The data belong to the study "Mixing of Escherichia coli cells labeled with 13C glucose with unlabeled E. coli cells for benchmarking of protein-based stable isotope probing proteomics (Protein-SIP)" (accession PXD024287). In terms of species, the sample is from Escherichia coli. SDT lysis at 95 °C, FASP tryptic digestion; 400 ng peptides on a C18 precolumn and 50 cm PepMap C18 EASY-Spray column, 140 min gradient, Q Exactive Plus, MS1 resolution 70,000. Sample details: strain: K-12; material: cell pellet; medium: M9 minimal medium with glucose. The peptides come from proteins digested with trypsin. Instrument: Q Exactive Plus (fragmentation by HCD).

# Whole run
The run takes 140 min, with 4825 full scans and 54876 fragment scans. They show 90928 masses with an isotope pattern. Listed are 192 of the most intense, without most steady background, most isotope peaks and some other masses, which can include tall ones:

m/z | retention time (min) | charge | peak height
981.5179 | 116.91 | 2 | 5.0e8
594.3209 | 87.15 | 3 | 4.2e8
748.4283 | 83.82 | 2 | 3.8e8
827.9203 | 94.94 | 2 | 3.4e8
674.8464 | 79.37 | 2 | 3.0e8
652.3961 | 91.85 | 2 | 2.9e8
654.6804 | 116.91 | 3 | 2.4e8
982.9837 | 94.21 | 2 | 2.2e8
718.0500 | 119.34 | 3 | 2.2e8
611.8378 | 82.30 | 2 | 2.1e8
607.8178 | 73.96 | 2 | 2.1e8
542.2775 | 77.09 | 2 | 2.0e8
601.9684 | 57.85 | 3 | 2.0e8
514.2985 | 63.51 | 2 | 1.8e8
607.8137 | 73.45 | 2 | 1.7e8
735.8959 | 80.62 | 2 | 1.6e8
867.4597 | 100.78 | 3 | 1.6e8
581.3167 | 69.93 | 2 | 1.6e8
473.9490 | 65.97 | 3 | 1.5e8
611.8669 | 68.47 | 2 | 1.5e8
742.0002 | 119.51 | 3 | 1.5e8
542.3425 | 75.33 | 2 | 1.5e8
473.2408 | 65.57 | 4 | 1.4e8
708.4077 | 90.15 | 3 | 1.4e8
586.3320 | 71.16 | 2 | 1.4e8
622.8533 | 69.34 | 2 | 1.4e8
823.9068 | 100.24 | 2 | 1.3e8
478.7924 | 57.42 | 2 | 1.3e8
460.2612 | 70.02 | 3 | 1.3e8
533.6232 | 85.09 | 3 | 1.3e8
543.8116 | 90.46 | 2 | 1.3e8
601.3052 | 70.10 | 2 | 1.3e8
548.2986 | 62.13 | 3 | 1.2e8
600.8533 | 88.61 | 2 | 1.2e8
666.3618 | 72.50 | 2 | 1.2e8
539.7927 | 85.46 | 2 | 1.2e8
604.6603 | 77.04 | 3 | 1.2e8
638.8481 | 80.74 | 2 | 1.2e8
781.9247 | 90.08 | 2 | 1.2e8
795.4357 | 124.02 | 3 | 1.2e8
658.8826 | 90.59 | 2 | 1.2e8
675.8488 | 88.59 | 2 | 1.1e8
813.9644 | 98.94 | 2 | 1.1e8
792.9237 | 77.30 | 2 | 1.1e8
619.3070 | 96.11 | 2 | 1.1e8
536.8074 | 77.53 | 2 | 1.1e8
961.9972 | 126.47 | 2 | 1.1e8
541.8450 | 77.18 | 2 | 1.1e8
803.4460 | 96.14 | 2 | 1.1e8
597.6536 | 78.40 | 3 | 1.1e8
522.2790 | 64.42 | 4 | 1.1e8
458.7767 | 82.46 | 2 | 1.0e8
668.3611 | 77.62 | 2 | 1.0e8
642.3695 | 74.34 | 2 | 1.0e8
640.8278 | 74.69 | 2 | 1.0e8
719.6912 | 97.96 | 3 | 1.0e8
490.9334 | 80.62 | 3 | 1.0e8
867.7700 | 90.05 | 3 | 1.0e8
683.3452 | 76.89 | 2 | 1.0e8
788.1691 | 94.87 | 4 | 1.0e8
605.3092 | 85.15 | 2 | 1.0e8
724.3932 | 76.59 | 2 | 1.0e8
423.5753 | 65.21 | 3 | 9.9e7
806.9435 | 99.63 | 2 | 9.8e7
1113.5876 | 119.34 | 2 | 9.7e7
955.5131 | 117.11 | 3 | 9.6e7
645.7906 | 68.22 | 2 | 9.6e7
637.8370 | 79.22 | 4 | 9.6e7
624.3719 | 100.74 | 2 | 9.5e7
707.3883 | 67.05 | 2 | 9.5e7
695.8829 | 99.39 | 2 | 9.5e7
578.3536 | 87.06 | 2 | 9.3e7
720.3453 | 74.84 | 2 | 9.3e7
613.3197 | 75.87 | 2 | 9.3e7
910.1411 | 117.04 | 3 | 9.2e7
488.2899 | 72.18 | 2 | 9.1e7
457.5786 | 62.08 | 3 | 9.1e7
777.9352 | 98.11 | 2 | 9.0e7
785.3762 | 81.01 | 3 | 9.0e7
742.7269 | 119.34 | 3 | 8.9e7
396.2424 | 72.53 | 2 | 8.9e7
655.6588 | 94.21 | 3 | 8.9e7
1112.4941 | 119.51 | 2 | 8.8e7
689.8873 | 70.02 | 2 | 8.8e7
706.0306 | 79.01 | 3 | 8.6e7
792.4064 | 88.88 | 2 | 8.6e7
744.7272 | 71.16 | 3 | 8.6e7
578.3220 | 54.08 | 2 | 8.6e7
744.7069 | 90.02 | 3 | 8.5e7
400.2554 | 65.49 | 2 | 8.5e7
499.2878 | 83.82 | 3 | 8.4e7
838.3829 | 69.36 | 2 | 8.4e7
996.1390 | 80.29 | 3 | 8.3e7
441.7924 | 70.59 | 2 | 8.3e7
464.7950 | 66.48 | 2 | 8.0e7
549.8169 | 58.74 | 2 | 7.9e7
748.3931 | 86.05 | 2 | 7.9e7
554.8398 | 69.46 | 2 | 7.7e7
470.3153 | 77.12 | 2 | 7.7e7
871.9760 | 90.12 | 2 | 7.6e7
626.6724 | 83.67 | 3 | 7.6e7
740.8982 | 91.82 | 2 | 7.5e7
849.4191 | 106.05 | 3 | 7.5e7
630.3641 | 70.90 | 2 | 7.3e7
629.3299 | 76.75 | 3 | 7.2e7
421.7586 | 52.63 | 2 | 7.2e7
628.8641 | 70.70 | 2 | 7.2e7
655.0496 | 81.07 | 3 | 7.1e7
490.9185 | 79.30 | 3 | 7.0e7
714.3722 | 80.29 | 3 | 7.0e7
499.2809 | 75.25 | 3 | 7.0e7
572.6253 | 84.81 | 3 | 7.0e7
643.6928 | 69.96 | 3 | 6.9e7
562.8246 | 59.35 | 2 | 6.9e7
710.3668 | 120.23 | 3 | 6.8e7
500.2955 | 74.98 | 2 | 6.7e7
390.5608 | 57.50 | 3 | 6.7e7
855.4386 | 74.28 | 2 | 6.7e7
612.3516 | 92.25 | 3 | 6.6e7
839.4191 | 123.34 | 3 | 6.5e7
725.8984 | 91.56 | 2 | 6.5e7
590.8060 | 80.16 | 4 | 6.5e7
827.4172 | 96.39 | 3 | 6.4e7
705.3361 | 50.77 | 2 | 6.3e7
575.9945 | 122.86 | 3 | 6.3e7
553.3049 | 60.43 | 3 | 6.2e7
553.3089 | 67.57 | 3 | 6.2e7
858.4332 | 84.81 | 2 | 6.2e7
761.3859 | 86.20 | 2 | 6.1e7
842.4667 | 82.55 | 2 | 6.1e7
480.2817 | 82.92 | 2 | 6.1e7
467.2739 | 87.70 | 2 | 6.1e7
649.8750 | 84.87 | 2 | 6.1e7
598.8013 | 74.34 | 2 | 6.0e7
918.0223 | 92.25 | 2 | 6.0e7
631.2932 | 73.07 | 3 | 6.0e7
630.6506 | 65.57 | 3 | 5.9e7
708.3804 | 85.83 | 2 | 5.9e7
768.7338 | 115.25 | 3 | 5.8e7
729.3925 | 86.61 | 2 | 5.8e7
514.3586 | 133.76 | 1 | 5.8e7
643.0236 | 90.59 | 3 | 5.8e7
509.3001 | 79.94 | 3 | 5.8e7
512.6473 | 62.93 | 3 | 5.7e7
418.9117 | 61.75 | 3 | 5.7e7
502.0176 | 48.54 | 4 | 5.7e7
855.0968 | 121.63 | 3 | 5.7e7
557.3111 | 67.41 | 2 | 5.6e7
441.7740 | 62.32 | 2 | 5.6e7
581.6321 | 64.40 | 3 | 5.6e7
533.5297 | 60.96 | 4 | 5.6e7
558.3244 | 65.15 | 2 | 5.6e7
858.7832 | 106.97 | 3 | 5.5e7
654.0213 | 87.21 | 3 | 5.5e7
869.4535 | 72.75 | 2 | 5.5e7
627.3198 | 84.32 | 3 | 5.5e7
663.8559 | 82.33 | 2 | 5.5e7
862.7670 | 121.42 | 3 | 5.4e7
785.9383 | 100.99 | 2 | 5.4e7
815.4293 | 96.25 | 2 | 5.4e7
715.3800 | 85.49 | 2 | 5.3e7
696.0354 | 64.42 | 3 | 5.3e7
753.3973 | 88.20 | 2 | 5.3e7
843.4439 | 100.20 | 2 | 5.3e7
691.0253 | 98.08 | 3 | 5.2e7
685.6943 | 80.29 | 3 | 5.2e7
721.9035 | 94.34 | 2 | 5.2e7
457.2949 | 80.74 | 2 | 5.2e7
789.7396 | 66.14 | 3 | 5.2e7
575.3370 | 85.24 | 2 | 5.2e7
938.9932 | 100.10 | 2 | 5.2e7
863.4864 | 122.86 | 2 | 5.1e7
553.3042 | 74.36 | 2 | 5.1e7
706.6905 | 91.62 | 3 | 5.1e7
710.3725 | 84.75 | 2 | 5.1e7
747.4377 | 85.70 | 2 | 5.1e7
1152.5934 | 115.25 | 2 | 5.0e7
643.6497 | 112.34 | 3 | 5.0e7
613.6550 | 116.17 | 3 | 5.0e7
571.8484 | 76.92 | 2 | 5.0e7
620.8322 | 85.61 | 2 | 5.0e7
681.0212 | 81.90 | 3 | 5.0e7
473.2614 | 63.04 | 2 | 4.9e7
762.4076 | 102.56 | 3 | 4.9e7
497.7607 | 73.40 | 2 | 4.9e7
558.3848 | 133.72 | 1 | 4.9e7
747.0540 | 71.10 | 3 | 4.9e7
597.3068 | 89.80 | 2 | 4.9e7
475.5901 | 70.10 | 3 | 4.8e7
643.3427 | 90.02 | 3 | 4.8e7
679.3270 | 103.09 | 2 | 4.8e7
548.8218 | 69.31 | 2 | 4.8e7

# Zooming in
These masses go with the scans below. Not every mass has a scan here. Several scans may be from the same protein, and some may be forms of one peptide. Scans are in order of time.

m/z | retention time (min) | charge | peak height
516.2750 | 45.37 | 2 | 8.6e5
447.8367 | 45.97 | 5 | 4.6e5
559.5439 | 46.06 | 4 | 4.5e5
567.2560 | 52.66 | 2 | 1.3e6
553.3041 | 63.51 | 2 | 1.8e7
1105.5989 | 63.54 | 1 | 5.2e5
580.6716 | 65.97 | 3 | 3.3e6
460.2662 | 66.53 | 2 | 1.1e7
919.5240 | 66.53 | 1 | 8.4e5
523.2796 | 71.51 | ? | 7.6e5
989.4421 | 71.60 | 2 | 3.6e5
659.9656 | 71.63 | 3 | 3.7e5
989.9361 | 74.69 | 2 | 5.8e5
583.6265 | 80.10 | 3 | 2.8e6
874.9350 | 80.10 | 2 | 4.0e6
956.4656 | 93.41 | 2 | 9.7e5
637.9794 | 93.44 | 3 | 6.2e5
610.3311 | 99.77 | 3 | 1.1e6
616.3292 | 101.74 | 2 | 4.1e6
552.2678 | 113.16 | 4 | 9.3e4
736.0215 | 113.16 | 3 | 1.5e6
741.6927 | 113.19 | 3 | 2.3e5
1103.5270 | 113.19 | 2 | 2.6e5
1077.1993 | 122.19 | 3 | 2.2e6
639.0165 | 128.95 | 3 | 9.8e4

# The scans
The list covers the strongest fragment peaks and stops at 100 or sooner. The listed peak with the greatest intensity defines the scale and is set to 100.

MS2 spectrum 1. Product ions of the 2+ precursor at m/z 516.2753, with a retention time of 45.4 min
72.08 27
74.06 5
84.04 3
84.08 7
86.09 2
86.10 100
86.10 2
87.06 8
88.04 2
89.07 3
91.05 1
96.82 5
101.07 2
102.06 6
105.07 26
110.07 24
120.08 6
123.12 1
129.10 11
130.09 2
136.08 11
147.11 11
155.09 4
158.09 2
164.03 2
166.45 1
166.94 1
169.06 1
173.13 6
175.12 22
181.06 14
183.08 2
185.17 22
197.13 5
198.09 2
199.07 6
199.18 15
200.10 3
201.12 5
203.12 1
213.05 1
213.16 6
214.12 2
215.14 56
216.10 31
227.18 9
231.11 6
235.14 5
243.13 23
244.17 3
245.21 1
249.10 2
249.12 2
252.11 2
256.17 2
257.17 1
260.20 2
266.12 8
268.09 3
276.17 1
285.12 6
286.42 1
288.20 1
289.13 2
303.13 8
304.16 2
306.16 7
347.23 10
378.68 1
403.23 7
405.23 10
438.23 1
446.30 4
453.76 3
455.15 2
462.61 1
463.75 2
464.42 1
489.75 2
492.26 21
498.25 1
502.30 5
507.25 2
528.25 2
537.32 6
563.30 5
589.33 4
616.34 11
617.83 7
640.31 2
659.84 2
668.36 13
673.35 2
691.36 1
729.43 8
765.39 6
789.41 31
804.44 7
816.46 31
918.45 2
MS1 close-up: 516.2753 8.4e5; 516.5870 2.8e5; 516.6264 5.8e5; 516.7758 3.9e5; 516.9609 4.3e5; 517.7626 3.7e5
Peptide: SQSLNVVER
Assignment confidence: firm, 99%
Protein: Isochorismate synthase EntC (entC, P0AEJ3)
Peaks accounted for: {"y1": 175.12, "y2": 304.16, "y3": 403.23, "y4": 502.30, "y5": 616.34, "y6": 729.43, "y7": 816.46, "b2": 216.10, "b3": 303.13, "y1-NH3": 158.09, "y8-H2O²⁺": 463.75, "b2-H2O": 198.09, "b2-NH3": 199.07, "b3-H2O": 285.12, "imm. V": 72.08, "imm. E-H2O": 84.04, "imm. L/I": 86.10, "imm. N": 87.06, "imm. Q": 101.07, "imm. E": 102.06}
Looks chimeric with: LEGGNDVSLK, charge 2, m/z 516.27; its peaks: y1 147.11, b2 243.13, y2 260.20, y3 347.23, y4 446.30, y8 789.41, y9 918.45

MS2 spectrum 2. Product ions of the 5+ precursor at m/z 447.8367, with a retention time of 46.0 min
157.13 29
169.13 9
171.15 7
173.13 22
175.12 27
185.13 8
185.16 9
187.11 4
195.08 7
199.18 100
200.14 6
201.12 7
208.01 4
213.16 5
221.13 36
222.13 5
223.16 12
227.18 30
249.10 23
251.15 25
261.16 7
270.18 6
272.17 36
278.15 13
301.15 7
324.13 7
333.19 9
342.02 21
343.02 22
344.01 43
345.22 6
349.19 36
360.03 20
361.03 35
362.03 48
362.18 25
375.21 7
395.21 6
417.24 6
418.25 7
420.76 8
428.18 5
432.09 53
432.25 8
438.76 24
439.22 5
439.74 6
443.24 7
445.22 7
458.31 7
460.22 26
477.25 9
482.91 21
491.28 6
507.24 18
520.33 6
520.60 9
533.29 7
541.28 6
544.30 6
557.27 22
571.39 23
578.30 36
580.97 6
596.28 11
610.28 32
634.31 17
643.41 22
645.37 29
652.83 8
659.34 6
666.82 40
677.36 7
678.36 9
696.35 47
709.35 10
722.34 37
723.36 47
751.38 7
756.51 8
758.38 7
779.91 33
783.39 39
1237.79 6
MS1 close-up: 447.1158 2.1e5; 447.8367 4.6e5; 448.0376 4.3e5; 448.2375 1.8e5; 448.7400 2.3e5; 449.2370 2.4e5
Peptide: LLASEKDRHEHELVTQAMK
Assignment confidence: good, 90%
Protein: Isochorismate synthase EntC (entC, P0AEJ3)
Peaks accounted for: {"y2": 278.15, "y3": 349.19, "y4": 477.25, "y5": 578.30, "y6": 677.36, "b2": 227.18, "b12²⁺": 723.36, "b13²⁺": 779.91, "y4-NH3": 460.22, "y11-H2O²⁺": 652.83, "a2": 199.18, "internal TQA": 301.15}

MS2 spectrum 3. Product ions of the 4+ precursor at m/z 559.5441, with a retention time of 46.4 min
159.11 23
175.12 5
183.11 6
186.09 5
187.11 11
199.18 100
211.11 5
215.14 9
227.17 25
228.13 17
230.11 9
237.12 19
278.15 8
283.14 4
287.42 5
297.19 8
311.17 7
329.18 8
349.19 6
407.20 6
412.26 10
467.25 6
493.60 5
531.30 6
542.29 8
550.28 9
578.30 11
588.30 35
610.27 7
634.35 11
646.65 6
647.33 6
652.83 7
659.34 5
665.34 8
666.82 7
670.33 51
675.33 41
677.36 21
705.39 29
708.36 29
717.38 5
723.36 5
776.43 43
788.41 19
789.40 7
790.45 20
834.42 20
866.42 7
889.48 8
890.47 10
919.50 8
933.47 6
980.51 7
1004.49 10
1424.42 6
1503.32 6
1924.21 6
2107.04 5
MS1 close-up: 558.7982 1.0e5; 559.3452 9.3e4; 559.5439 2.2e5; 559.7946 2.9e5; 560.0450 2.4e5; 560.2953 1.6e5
Same neutral mass as scan 2, at another charge and at about the same time. The peaks in common include scan 2's b2, b12²⁺, y2, y3, y5 and y6.
Peptide: LLASEKDRHEHELVTQAMK
Assignment confidence: firm, 99%
Protein: Isochorismate synthase EntC (entC, P0AEJ3)
Peaks accounted for: {"y2": 278.15, "y3": 349.19, "y5": 578.30, "y6": 677.36, "y7": 790.45, "y8": 919.50, "y16³⁺": 646.65, "y17³⁺": 670.33, "b2": 227.17, "b12²⁺": 723.36, "y11-H2O²⁺": 652.83, "a2": 199.18, "internal VTQ-H2O": 311.17, "internal VTQ": 329.18}

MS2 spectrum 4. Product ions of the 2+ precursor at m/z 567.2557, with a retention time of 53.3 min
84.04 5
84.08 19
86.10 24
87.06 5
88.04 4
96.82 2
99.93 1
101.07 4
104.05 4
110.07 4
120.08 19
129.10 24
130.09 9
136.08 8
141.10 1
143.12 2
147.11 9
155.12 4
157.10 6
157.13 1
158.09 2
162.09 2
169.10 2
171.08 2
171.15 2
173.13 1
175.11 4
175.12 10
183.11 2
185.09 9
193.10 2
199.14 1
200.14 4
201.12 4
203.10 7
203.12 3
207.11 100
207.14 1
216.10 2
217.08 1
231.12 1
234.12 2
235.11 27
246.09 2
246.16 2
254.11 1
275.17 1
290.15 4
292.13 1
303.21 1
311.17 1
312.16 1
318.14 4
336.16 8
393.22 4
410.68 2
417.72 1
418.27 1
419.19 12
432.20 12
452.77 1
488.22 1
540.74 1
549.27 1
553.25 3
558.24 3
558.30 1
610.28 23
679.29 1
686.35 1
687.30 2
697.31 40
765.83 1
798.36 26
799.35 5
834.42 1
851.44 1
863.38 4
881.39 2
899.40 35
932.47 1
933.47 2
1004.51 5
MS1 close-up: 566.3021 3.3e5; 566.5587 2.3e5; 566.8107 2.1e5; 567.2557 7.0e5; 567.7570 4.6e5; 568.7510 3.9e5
Peptide: SFTTSGC[+57.0215]FAR
Assignment confidence: firm, 99%
Protein: Isochorismate synthase EntC (entC, P0AEJ3)
Peaks accounted for: {"y1": 175.12, "y2": 246.16, "y3": 393.22, "y4": 553.25, "y5": 610.28, "y6": 697.31, "y7": 798.36, "y8": 899.40, "b2": 235.11, "b3": 336.16, "y1-NH3": 158.09, "y8-H2O": 881.39, "b3-H2O": 318.14, "b4-H2O": 419.19, "a2": 207.11, "internal TT-CO": 175.11, "internal TT-H2O": 185.09, "internal TT": 203.10, "imm. F": 120.08}

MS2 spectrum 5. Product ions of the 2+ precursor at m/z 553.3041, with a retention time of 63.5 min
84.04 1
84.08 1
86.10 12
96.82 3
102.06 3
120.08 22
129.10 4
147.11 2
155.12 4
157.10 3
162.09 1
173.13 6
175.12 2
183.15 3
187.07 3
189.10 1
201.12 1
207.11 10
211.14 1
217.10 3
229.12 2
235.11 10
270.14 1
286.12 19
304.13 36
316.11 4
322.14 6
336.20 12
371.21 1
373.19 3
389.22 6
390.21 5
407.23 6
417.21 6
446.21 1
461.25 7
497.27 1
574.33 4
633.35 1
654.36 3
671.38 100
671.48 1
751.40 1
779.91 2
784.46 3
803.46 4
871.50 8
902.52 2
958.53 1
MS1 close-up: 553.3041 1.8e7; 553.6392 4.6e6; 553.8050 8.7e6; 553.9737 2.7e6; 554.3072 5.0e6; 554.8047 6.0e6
Peptide: FSSIPLAGSAR
Assignment confidence: firm, 99%
Protein: Isochorismate synthase EntC (entC, P0AEJ3)
Peaks accounted for: {"y1": 175.12, "y4": 390.21, "y5": 461.25, "y6": 574.33, "y7": 671.38, "y7²⁺": 336.20, "y8": 784.46, "y9": 871.50, "y10": 958.53, "b2": 235.11, "b3": 322.14, "y7-NH3": 654.36, "b2-H2O": 217.10, "b3-H2O": 304.13, "b4-H2O": 417.21, "a2": 207.11, "internal SI-CO": 173.13, "internal IP-CO": 183.15, "internal SI": 201.12, "internal IP": 211.14, "imm. L/I": 86.10, "imm. F": 120.08}

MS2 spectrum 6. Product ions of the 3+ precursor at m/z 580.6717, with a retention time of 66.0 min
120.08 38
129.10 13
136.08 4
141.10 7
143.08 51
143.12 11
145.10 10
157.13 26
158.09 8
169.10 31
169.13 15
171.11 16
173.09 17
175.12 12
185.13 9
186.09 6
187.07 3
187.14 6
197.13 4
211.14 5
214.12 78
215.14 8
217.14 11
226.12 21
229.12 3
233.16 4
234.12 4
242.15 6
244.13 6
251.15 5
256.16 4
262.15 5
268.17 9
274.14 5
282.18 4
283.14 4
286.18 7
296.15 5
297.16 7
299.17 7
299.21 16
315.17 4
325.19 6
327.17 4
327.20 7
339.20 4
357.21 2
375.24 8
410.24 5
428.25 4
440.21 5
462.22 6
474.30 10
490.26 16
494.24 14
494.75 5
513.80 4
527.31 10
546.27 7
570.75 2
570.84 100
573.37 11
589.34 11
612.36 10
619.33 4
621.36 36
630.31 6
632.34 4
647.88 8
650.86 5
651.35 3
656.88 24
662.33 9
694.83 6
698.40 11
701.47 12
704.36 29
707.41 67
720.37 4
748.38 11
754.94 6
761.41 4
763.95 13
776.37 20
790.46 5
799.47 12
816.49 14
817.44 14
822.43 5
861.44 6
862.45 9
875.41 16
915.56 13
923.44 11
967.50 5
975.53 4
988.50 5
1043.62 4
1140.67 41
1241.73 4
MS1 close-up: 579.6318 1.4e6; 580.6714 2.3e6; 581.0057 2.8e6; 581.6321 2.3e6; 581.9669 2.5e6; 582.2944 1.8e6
Peptide: AAALTATPQVDKVVLSR
Assignment confidence: firm, 99%
Protein: Isochorismate synthase EntC (entC, P0AEJ3)
Peaks accounted for: {"y1": 175.12, "y2": 262.15, "y3": 375.24, "y4": 474.30, "y5": 573.37, "y6": 701.47, "y7": 816.49, "y8": 915.56, "y9": 1043.62, "y10": 1140.67, "y10²⁺": 570.84, "y11": 1241.73, "y11²⁺": 621.36, "y12²⁺": 656.88, "y13²⁺": 707.41, "y14²⁺": 763.95, "y15²⁺": 799.47, "b2": 143.08, "b3": 214.12, "b4": 327.20, "b5": 428.25, "y1-NH3": 158.09, "y9-NH3²⁺": 513.80, "y11-H2O²⁺": 612.36, "y12-H2O²⁺": 647.88, "y13-H2O²⁺": 698.40, "y14-H2O²⁺": 754.94, "y15-H2O²⁺": 790.46, "b5-H2O": 410.24, "a4": 299.21, "internal TA-CO": 145.10, "internal AL-CO": 157.13, "internal TA": 173.09, "internal AL": 185.13, "internal LT-CO": 187.14, "internal LT-H2O": 197.13, "internal LT": 215.14, "internal PQ": 226.12, "internal DK": 244.13, "internal AAL": 256.16, "internal ALT-H2O": 268.17, "internal TAT": 274.14, "internal ALT": 286.18, "internal PQV": 325.19, "internal TPQ": 327.17, "internal AALT": 357.21, "internal PQVD": 440.21}
Looks chimeric with: LHGGEPANFLDVGGGATK, charge 3, m/z 580.63; its peaks: b2 251.15, y6 490.26, b5 494.24, b7 662.33, y8 704.36, b8 776.37, y9 817.44, b9 923.44

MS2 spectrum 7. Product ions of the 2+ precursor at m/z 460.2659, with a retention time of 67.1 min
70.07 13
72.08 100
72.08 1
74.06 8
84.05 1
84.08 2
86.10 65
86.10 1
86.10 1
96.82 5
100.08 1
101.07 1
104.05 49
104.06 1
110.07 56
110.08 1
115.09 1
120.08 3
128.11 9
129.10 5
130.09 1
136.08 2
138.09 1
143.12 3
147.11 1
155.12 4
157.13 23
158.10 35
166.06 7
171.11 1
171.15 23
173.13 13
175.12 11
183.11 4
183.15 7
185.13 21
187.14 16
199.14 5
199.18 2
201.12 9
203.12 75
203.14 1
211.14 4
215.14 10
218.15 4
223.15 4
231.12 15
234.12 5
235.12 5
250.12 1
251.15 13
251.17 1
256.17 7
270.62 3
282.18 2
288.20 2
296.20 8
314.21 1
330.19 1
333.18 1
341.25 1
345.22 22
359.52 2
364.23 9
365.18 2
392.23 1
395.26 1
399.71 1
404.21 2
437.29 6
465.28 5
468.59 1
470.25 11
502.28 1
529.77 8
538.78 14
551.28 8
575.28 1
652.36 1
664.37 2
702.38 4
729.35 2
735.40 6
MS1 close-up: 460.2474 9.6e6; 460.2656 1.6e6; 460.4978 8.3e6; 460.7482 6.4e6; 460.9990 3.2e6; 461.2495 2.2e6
Peptide: LAALFADAK
Assignment confidence: firm, 99%
Protein: Isochorismate synthase EntC (entC, P0AEJ3)
Peaks accounted for: {"y1": 147.11, "y2": 218.15, "y3": 333.18, "y4": 404.21, "y5": 551.28, "y6": 664.37, "y7": 735.40, "b2": 185.13, "b3": 256.17, "b7": 702.38, "y1-H2O": 129.10, "y1-NH3": 130.09, "y2-NH3": 201.12, "a2": 157.13, "imm. K-NH3": 84.08, "imm. L/I": 86.10, "imm. F": 120.08}

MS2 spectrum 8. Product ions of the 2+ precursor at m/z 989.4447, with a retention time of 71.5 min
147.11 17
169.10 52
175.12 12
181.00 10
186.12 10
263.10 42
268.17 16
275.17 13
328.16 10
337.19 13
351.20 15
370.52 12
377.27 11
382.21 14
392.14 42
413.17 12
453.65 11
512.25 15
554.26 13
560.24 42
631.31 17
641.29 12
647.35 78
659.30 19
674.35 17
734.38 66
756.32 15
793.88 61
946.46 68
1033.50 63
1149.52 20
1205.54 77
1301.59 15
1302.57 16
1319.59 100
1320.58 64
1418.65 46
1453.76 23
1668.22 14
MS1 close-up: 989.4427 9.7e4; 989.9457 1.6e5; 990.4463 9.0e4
Peptide: FDEPAVNGDSPDSPFQQK
Assignment confidence: firm, 99%
Protein: Isochorismate synthase EntC (entC, P0AEJ3)
Peaks accounted for: {"y1": 147.11, "y2": 275.17, "y5": 647.35, "y6": 734.38, "y8": 946.46, "y9": 1033.50, "y11": 1205.54, "y12": 1319.59, "y13": 1418.65, "y15²⁺": 793.88, "b2": 263.10, "b3": 392.14, "b5": 560.24, "b6": 659.30, "y12-H2O": 1301.59, "y12-NH3": 1302.57, "b6-H2O": 641.29, "b7-NH3": 756.32, "a6": 631.31, "internal PA": 169.10, "internal PAV": 268.17, "internal PAVN": 382.21, "internal PAVNGD": 554.26}

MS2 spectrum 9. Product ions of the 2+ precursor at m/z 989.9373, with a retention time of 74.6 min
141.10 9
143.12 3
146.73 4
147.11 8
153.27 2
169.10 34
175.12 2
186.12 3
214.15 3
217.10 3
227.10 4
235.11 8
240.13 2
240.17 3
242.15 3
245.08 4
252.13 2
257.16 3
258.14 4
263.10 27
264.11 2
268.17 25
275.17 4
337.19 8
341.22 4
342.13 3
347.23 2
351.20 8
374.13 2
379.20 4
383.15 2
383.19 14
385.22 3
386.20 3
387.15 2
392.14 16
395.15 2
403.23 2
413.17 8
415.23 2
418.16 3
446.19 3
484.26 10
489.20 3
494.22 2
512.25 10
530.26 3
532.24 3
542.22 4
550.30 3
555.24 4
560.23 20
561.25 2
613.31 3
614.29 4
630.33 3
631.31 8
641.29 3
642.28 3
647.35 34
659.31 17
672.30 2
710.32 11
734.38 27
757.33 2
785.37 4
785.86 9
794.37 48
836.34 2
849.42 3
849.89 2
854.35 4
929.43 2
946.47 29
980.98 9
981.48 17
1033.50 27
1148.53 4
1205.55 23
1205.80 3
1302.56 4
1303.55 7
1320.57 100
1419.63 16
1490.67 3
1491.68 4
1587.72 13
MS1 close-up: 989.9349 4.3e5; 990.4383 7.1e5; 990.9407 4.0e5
Against scan 8, the neutral mass is about 0.99 Da heavier. Recurring here: scan 8's b6, y1, y2, y5, y6, y8, y9 and y11. Shifted by that mass, divided by the ion's charge: that scan's y12 to 1320.57, y13 to 1419.63, y15²⁺ to 794.37.
Peptide: FDEPAVN[+0.9840]GDSPDSPFQQK
Assignment confidence: firm, 99%
Protein: Isochorismate synthase EntC (entC, P0AEJ3)
Peaks accounted for: {"y1": 147.11, "y2": 275.17, "y3": 403.23, "y4": 550.30, "y5": 647.35, "y6": 734.38, "y7": 849.42, "y8": 946.47, "y9": 1033.50, "y10": 1148.53, "y11": 1205.55, "y12": 1320.57, "y13": 1419.63, "y13²⁺": 710.32, "y14": 1490.67, "y15": 1587.72, "y15²⁺": 794.37, "b2": 263.10, "b3": 392.14, "b4": 489.20, "b5": 560.23, "b6": 659.31, "y2-H2O": 257.16, "y2-NH3": 258.14, "y3-NH3": 386.20, "y5-NH3": 630.33, "y8-NH3": 929.43, "y12-H2O": 1302.56, "y12-NH3": 1303.55, "y15-H2O²⁺": 785.37, "y15-NH3²⁺": 785.86, "y16-H2O²⁺": 849.89, "b3-H2O": 374.13, "b5-H2O": 542.22, "b6-H2O": 641.29, "a2": 235.11, "a5": 532.24, "a6": 631.31, "internal PA-CO": 141.10, "internal PA": 169.10, "internal EP": 227.10, "internal DE": 245.08, "internal PAV": 268.17, "internal DEP": 342.13, "internal PAVN[+0.9840]": 383.19, "internal DEPA": 413.17, "internal PAVN[+0.9840]GD": 555.24, "internal PDSPFQ": 672.30}

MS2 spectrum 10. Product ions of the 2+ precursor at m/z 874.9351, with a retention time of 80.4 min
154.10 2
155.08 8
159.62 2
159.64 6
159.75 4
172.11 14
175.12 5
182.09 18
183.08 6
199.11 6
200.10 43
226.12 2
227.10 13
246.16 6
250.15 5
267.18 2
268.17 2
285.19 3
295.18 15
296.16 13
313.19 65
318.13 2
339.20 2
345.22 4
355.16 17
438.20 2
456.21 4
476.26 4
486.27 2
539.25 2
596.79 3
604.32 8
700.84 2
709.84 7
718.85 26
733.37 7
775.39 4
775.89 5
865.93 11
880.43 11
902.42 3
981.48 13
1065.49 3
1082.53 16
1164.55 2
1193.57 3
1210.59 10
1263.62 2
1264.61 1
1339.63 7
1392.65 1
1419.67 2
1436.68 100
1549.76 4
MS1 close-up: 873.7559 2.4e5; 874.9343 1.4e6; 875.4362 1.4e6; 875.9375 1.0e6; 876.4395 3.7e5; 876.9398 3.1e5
Peptide: QAIPEQTTFEQMVAR
Assignment confidence: firm, 99%
Protein: Isochorismate synthase EntC (entC, P0AEJ3)
Peaks accounted for: {"y1": 175.12, "y2": 246.16, "y3": 345.22, "y4": 476.26, "y5": 604.32, "y6": 733.37, "y7": 880.43, "y8": 981.48, "y9": 1082.53, "y10": 1210.59, "y11": 1339.63, "y12": 1436.68, "y12²⁺": 718.85, "y13": 1549.76, "y13²⁺": 775.39, "b2": 200.10, "b3": 313.19, "y9-NH3": 1065.49, "y10-NH3": 1193.57, "y10-H2O²⁺": 596.79, "y12-NH3": 1419.67, "y12-H2O²⁺": 709.84, "b2-H2O": 182.09, "b2-NH3": 183.08, "b3-H2O": 295.18, "b3-NH3": 296.16, "a2": 172.11, "a3": 285.19, "parent-H2O²⁺": 865.93, "internal PE-CO": 199.11, "internal PE": 227.10, "internal PEQ": 355.16, "internal PEQT": 456.21, "y13²⁺ iso1": 775.89}

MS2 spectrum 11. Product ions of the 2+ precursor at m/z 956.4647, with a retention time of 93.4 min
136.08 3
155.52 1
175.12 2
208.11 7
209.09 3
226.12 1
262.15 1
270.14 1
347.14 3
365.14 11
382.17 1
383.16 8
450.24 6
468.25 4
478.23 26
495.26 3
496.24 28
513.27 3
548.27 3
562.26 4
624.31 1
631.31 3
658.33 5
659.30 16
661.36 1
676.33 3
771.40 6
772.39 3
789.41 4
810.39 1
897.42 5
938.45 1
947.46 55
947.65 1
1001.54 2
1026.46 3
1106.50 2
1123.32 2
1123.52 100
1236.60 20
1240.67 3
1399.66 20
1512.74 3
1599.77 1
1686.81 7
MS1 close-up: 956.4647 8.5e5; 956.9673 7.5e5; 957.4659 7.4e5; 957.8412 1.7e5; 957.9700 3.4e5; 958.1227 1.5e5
Peptide: QPSSLYIPESWQSFSR
Assignment confidence: firm, 99%
Protein: Isochorismate synthase EntC (entC, P0AEJ3)
Peaks accounted for: {"y1": 175.12, "y2": 262.15, "y5": 624.31, "y6": 810.39, "y7": 897.42, "y8": 1026.46, "y9": 1123.52, "y9²⁺": 562.26, "y10": 1236.60, "y11": 1399.66, "y12": 1512.74, "y13": 1599.77, "y14": 1686.81, "b2": 226.12, "b5": 513.27, "b6": 676.33, "b7": 789.41, "y9-NH3": 1106.50, "b2-H2O": 208.11, "b2-NH3": 209.09, "b4-H2O": 382.17, "b4-NH3": 383.16, "b5-H2O": 495.26, "b5-NH3": 496.24, "b6-NH3": 659.30, "b7-H2O": 771.40, "b7-NH3": 772.39, "parent-H2O²⁺": 947.46, "internal PSSLY": 548.27, "internal PSSLYI": 661.36, "imm. Y": 136.08}

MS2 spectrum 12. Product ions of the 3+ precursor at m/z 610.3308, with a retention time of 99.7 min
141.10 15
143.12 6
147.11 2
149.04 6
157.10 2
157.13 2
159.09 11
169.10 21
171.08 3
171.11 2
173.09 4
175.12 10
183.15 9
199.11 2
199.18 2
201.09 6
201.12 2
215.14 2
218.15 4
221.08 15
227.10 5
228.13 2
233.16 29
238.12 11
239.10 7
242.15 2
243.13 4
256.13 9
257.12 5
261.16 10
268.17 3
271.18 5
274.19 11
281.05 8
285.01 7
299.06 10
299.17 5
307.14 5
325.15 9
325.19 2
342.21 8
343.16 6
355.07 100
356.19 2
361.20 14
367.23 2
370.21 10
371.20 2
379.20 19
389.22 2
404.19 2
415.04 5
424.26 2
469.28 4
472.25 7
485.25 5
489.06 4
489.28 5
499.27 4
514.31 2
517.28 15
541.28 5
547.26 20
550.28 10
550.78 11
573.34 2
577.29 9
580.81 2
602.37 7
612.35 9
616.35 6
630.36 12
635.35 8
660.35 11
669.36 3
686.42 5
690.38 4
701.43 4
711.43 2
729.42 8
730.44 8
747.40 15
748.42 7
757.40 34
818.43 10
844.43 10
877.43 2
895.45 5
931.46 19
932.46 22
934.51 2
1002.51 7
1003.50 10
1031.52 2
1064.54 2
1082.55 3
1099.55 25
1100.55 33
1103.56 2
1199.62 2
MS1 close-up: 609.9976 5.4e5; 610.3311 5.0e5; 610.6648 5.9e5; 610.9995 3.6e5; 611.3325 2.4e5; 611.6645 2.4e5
Peptide: LFAGAGIVPASSPLGEWR as its M+1 isotope
Assignment confidence: firm, 99%
Protein: Isochorismate synthase EntC (entC, P0AEJ3)
Peaks accounted for: {"y1": 175.12, "y2": 361.20, "y4": 547.26, "y5": 660.35, "y6": 757.40, "y6²⁺": 379.20, "y7": 844.43, "y8": 931.46, "y9": 1002.51, "y10": 1099.55, "y10²⁺": 550.28, "b2": 261.16, "b4": 389.22, "b6": 517.28, "b7": 630.36, "b8": 729.42, "b6-H2O": 499.27, "b7-H2O": 612.35, "b8-H2O": 711.43, "a2": 233.16, "a6": 489.28, "a7": 602.37, "a8": 701.43, "internal PAS-H2O": 238.12, "internal AGI": 242.15, "internal PAS": 256.13, "internal AGAG": 257.12, "internal VPA": 268.17, "internal GAGI": 299.17, "internal PASS": 343.16, "internal GIVP": 367.23, "imm. W": 159.09, "y10²⁺ iso1": 550.78, "y8 iso1": 932.46, "y9 iso1": 1003.50, "y10 iso1": 1100.55}

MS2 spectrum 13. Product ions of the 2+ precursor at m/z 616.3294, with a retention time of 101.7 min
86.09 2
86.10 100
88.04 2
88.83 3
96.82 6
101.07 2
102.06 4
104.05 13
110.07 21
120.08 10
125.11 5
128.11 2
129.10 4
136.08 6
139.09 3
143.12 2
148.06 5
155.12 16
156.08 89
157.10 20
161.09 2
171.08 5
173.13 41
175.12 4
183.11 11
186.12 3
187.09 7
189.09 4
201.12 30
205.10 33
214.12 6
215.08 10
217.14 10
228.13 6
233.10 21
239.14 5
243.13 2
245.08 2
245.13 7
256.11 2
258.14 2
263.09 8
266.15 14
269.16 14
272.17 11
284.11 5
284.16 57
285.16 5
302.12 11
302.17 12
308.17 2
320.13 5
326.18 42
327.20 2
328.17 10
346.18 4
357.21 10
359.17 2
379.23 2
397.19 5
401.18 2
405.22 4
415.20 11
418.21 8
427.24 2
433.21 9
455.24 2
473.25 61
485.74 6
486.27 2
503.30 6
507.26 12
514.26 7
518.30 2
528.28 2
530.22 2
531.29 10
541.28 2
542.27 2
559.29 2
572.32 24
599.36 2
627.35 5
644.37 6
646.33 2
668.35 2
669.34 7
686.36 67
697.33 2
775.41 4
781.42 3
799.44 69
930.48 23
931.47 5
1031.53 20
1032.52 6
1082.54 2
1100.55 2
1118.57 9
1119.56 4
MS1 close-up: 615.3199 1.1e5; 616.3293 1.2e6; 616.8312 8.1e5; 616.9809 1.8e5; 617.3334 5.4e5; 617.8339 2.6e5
Peptide: LSTMLNVFGLH
Assignment confidence: firm, 99%
Protein: Isochorismate synthase EntC (entC, P0AEJ3)
Peaks accounted for: {"y1": 156.08, "y2": 269.16, "y3": 326.18, "y4": 473.25, "y5": 572.32, "y6": 686.36, "y7": 799.44, "y8": 930.48, "y9": 1031.53, "y10": 1118.57, "b2": 201.12, "b3": 302.17, "b4": 433.21, "y3-H2O": 308.17, "y4-H2O": 455.24, "y6-NH3": 669.34, "y9-H2O²⁺": 507.26, "y10-H2O": 1100.55, "b2-H2O": 183.11, "b3-H2O": 284.16, "b4-H2O": 415.20, "b5-H2O": 528.28, "a2": 173.13, "a4": 405.22, "internal ST-CO": 161.09, "internal ST-H2O": 171.08, "internal NV-CO": 186.12, "internal ST": 189.09, "internal TM-CO": 205.10, "internal NV": 214.12, "internal TM-H2O": 215.08, "internal ML-CO": 217.14, "internal LN": 228.13, "internal TM": 233.10, "internal ML": 245.13, "internal STM-H2O": 302.12, "internal STM": 320.13, "internal LNV": 327.20, "internal TML-H2O": 328.17, "internal TML": 346.18, "internal MLN": 359.17, "internal NVFG": 418.21, "imm. L/I": 86.10, "imm. M": 104.05, "imm. H": 110.07, "imm. F": 120.08}

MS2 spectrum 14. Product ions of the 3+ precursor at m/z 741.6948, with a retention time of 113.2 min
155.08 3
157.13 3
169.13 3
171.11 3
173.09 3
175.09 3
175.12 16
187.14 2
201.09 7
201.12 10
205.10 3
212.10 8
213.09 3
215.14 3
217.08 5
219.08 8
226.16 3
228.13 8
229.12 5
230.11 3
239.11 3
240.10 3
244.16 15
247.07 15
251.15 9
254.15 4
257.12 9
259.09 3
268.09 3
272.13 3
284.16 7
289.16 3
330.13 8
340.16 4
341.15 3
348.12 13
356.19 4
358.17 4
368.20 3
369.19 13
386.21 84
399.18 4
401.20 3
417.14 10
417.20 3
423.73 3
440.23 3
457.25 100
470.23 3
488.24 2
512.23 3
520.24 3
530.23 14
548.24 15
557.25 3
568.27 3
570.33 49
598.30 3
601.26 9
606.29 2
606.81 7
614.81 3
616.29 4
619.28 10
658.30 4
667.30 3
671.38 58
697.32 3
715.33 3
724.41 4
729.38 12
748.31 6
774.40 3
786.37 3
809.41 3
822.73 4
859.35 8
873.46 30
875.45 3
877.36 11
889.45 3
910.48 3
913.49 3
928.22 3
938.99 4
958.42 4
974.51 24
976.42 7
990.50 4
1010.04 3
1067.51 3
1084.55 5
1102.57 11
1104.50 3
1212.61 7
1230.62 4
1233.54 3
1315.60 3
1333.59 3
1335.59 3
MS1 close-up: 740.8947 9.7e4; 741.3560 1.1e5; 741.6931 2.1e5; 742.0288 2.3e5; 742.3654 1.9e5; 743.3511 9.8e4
Peptide: MDTSLAEEVQQTM[+15.9949]ATLAPNR as its M+1 isotope
Assignment confidence: good, 90%
Protein: Isochorismate synthase EntC (entC, P0AEJ3)
Peaks accounted for: {"y1": 175.12, "y2": 289.16, "y3": 386.21, "y4": 457.25, "y5": 570.33, "y6": 671.38, "y8": 889.45, "y9": 990.50, "b2": 247.07, "b3": 348.12, "b5": 548.24, "b6": 619.28, "b7": 748.31, "b8": 877.36, "b9": 976.42, "b12": 1333.59, "y2-NH3": 272.13, "y3-H2O": 368.20, "y3-NH3": 369.19, "y4-NH3": 440.23, "y7-H2O": 724.41, "y11-H2O²⁺": 614.81, "b4-H2O": 417.14, "b5-H2O": 530.23, "b6-H2O": 601.26, "b8-H2O": 859.35, "b9-H2O": 958.42, "a2": 219.08, "a5": 520.24, "internal AT-H2O": 155.08, "internal AT": 173.09, "internal TL-CO": 187.14, "internal AE": 201.09, "internal SL": 201.12, "internal PN": 212.10, "internal TL": 215.14, "internal DT": 217.08, "internal VQ": 228.13, "internal EV": 229.12, "internal QT": 230.11, "internal QQ": 257.12, "internal EE": 259.09, "internal AEE": 330.13, "internal QQT-H2O": 340.16, "internal VQQ": 356.19, "internal QQT": 358.17, "internal SLAE": 401.20, "internal DTSL": 417.20}

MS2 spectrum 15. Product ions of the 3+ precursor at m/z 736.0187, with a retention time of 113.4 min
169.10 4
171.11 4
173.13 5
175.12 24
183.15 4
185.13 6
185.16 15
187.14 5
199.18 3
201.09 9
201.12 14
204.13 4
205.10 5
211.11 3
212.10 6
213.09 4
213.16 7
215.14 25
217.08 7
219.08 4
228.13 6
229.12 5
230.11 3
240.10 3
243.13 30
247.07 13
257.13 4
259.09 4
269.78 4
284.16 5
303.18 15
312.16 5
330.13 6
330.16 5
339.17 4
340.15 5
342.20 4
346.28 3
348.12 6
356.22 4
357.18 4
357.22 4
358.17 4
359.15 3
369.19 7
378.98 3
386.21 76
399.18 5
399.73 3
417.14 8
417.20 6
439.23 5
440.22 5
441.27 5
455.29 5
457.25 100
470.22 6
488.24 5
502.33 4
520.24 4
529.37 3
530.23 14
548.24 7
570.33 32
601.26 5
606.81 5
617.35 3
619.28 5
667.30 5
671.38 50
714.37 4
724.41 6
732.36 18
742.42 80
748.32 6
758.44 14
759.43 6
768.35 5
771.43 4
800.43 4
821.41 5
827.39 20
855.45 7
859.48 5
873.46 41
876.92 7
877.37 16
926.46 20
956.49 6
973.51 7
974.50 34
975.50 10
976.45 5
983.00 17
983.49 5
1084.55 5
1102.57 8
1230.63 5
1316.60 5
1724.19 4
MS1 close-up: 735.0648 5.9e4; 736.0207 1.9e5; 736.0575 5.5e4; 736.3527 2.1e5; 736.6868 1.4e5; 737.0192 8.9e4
Peptide: MDTSLAEEVQQTMATLAPNR
Assignment confidence: firm, 99%
Protein: Isochorismate synthase EntC (entC, P0AEJ3)
Peaks accounted for: {"y1": 175.12, "y3": 386.21, "y4": 457.25, "y5": 570.33, "y6": 671.38, "y7": 742.42, "y8": 873.46, "y9": 974.50, "y10": 1102.57, "y11": 1230.63, "b2": 247.07, "b3": 348.12, "b5": 548.24, "b6": 619.28, "b7": 748.32, "b8": 877.37, "y3-NH3": 369.19, "y4-NH3": 440.22, "y7-H2O": 724.41, "y8-H2O": 855.45, "y9-H2O": 956.49, "y10-H2O": 1084.55, "y11-H2O²⁺": 606.81, "y15-NH3²⁺": 821.41, "b4-H2O": 417.14, "b5-H2O": 530.23, "b6-H2O": 601.26, "a2": 219.08, "a5": 520.24, "internal AP": 169.10, "internal SL-CO": 173.13, "internal LA": 185.13, "internal TL-CO": 187.14, "internal AE": 201.09, "internal SL": 201.12, "internal PN": 212.10, "internal TL": 215.14, "internal DT": 217.08, "internal VQ": 228.13, "internal QT": 230.11, "internal QQ": 257.13, "internal EE": 259.09, "internal AEE": 330.13, "internal EVQ-H2O": 339.17, "internal EVQ": 357.18, "internal DTSL": 417.20}
Looks chimeric with: LDESGIVYIGAEVTGGDILVGK, charge 3, m/z 735.73; its peaks: y2 204.13, b2 229.12, y5 529.37, b7 714.37, y8 758.44, y9 859.48

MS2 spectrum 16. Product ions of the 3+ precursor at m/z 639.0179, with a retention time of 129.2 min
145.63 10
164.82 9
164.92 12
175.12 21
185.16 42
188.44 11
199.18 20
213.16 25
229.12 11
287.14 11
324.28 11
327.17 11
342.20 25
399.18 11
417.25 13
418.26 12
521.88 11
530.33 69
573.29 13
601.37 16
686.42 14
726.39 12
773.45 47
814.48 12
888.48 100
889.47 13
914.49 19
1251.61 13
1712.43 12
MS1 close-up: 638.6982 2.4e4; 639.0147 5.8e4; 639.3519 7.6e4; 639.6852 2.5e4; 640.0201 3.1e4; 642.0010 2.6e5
Peptide: LIDITTDAAIDSGVLLER
Assignment confidence: good, 90%
Protein: Isochorismate synthase EntC (entC, P0AEJ3)
Peaks accounted for: {"y1": 175.12, "y3": 417.25, "y4": 530.33, "y6": 686.42, "y7": 773.45, "y8": 888.48, "b3": 342.20, "b9": 914.49, "y2-NH3": 287.14, "a2": 199.18, "internal VL-CO": 185.16, "internal VL": 213.16, "internal ID": 229.12}

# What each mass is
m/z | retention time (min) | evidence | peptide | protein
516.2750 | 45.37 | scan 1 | SQSLNVVER | entC
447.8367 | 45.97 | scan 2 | LLASEKDRHEHELVTQAMK | entC
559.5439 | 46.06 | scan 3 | LLASEKDRHEHELVTQAMK | entC
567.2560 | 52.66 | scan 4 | SFTTSGC[+57.0215]FAR | entC
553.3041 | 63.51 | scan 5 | FSSIPLAGSAR | entC
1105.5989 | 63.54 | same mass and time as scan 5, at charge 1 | FSSIPLAGSAR | entC
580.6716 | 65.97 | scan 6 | AAALTATPQVDKVVLSR | entC
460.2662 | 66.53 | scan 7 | LAALFADAK | entC
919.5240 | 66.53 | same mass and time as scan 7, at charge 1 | LAALFADAK | entC
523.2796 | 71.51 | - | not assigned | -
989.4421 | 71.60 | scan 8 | FDEPAVNGDSPDSPFQQK | entC
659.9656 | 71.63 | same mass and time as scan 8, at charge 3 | FDEPAVNGDSPDSPFQQK | entC
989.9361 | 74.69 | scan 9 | FDEPAVN[+0.9840]GDSPDSPFQQK | entC
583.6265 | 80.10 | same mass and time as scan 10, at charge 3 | QAIPEQTTFEQMVAR | entC
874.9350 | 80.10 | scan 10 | QAIPEQTTFEQMVAR | entC
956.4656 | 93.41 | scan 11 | QPSSLYIPESWQSFSR | entC
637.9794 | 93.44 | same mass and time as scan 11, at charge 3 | QPSSLYIPESWQSFSR | entC
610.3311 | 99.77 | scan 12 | LFAGAGIVPASSPLGEWR as its M+1 isotope | entC
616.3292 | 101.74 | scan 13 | LSTMLNVFGLH | entC
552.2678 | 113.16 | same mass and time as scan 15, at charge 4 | MDTSLAEEVQQTMATLAPNR | entC
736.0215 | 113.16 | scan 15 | MDTSLAEEVQQTMATLAPNR | entC
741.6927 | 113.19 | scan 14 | MDTSLAEEVQQTM[+15.9949]ATLAPNR as its M+1 isotope | entC
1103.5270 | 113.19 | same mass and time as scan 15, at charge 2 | MDTSLAEEVQQTMATLAPNR | entC
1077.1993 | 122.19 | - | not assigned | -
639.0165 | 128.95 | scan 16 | LIDITTDAAIDSGVLLER | entC

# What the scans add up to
- Scans 1, 2, 3, 4, 5, 6, 7, 8, 9, 10, 11, 12, 13, 14, 15 and 16: 13 peptides of Isochorismate synthase EntC (entC, P0AEJ3). These scans cover residues 1-20, 29-65, 84-99, 112-170, 207-217, 232-250, 358-375 and 381-391 of its 391 residues.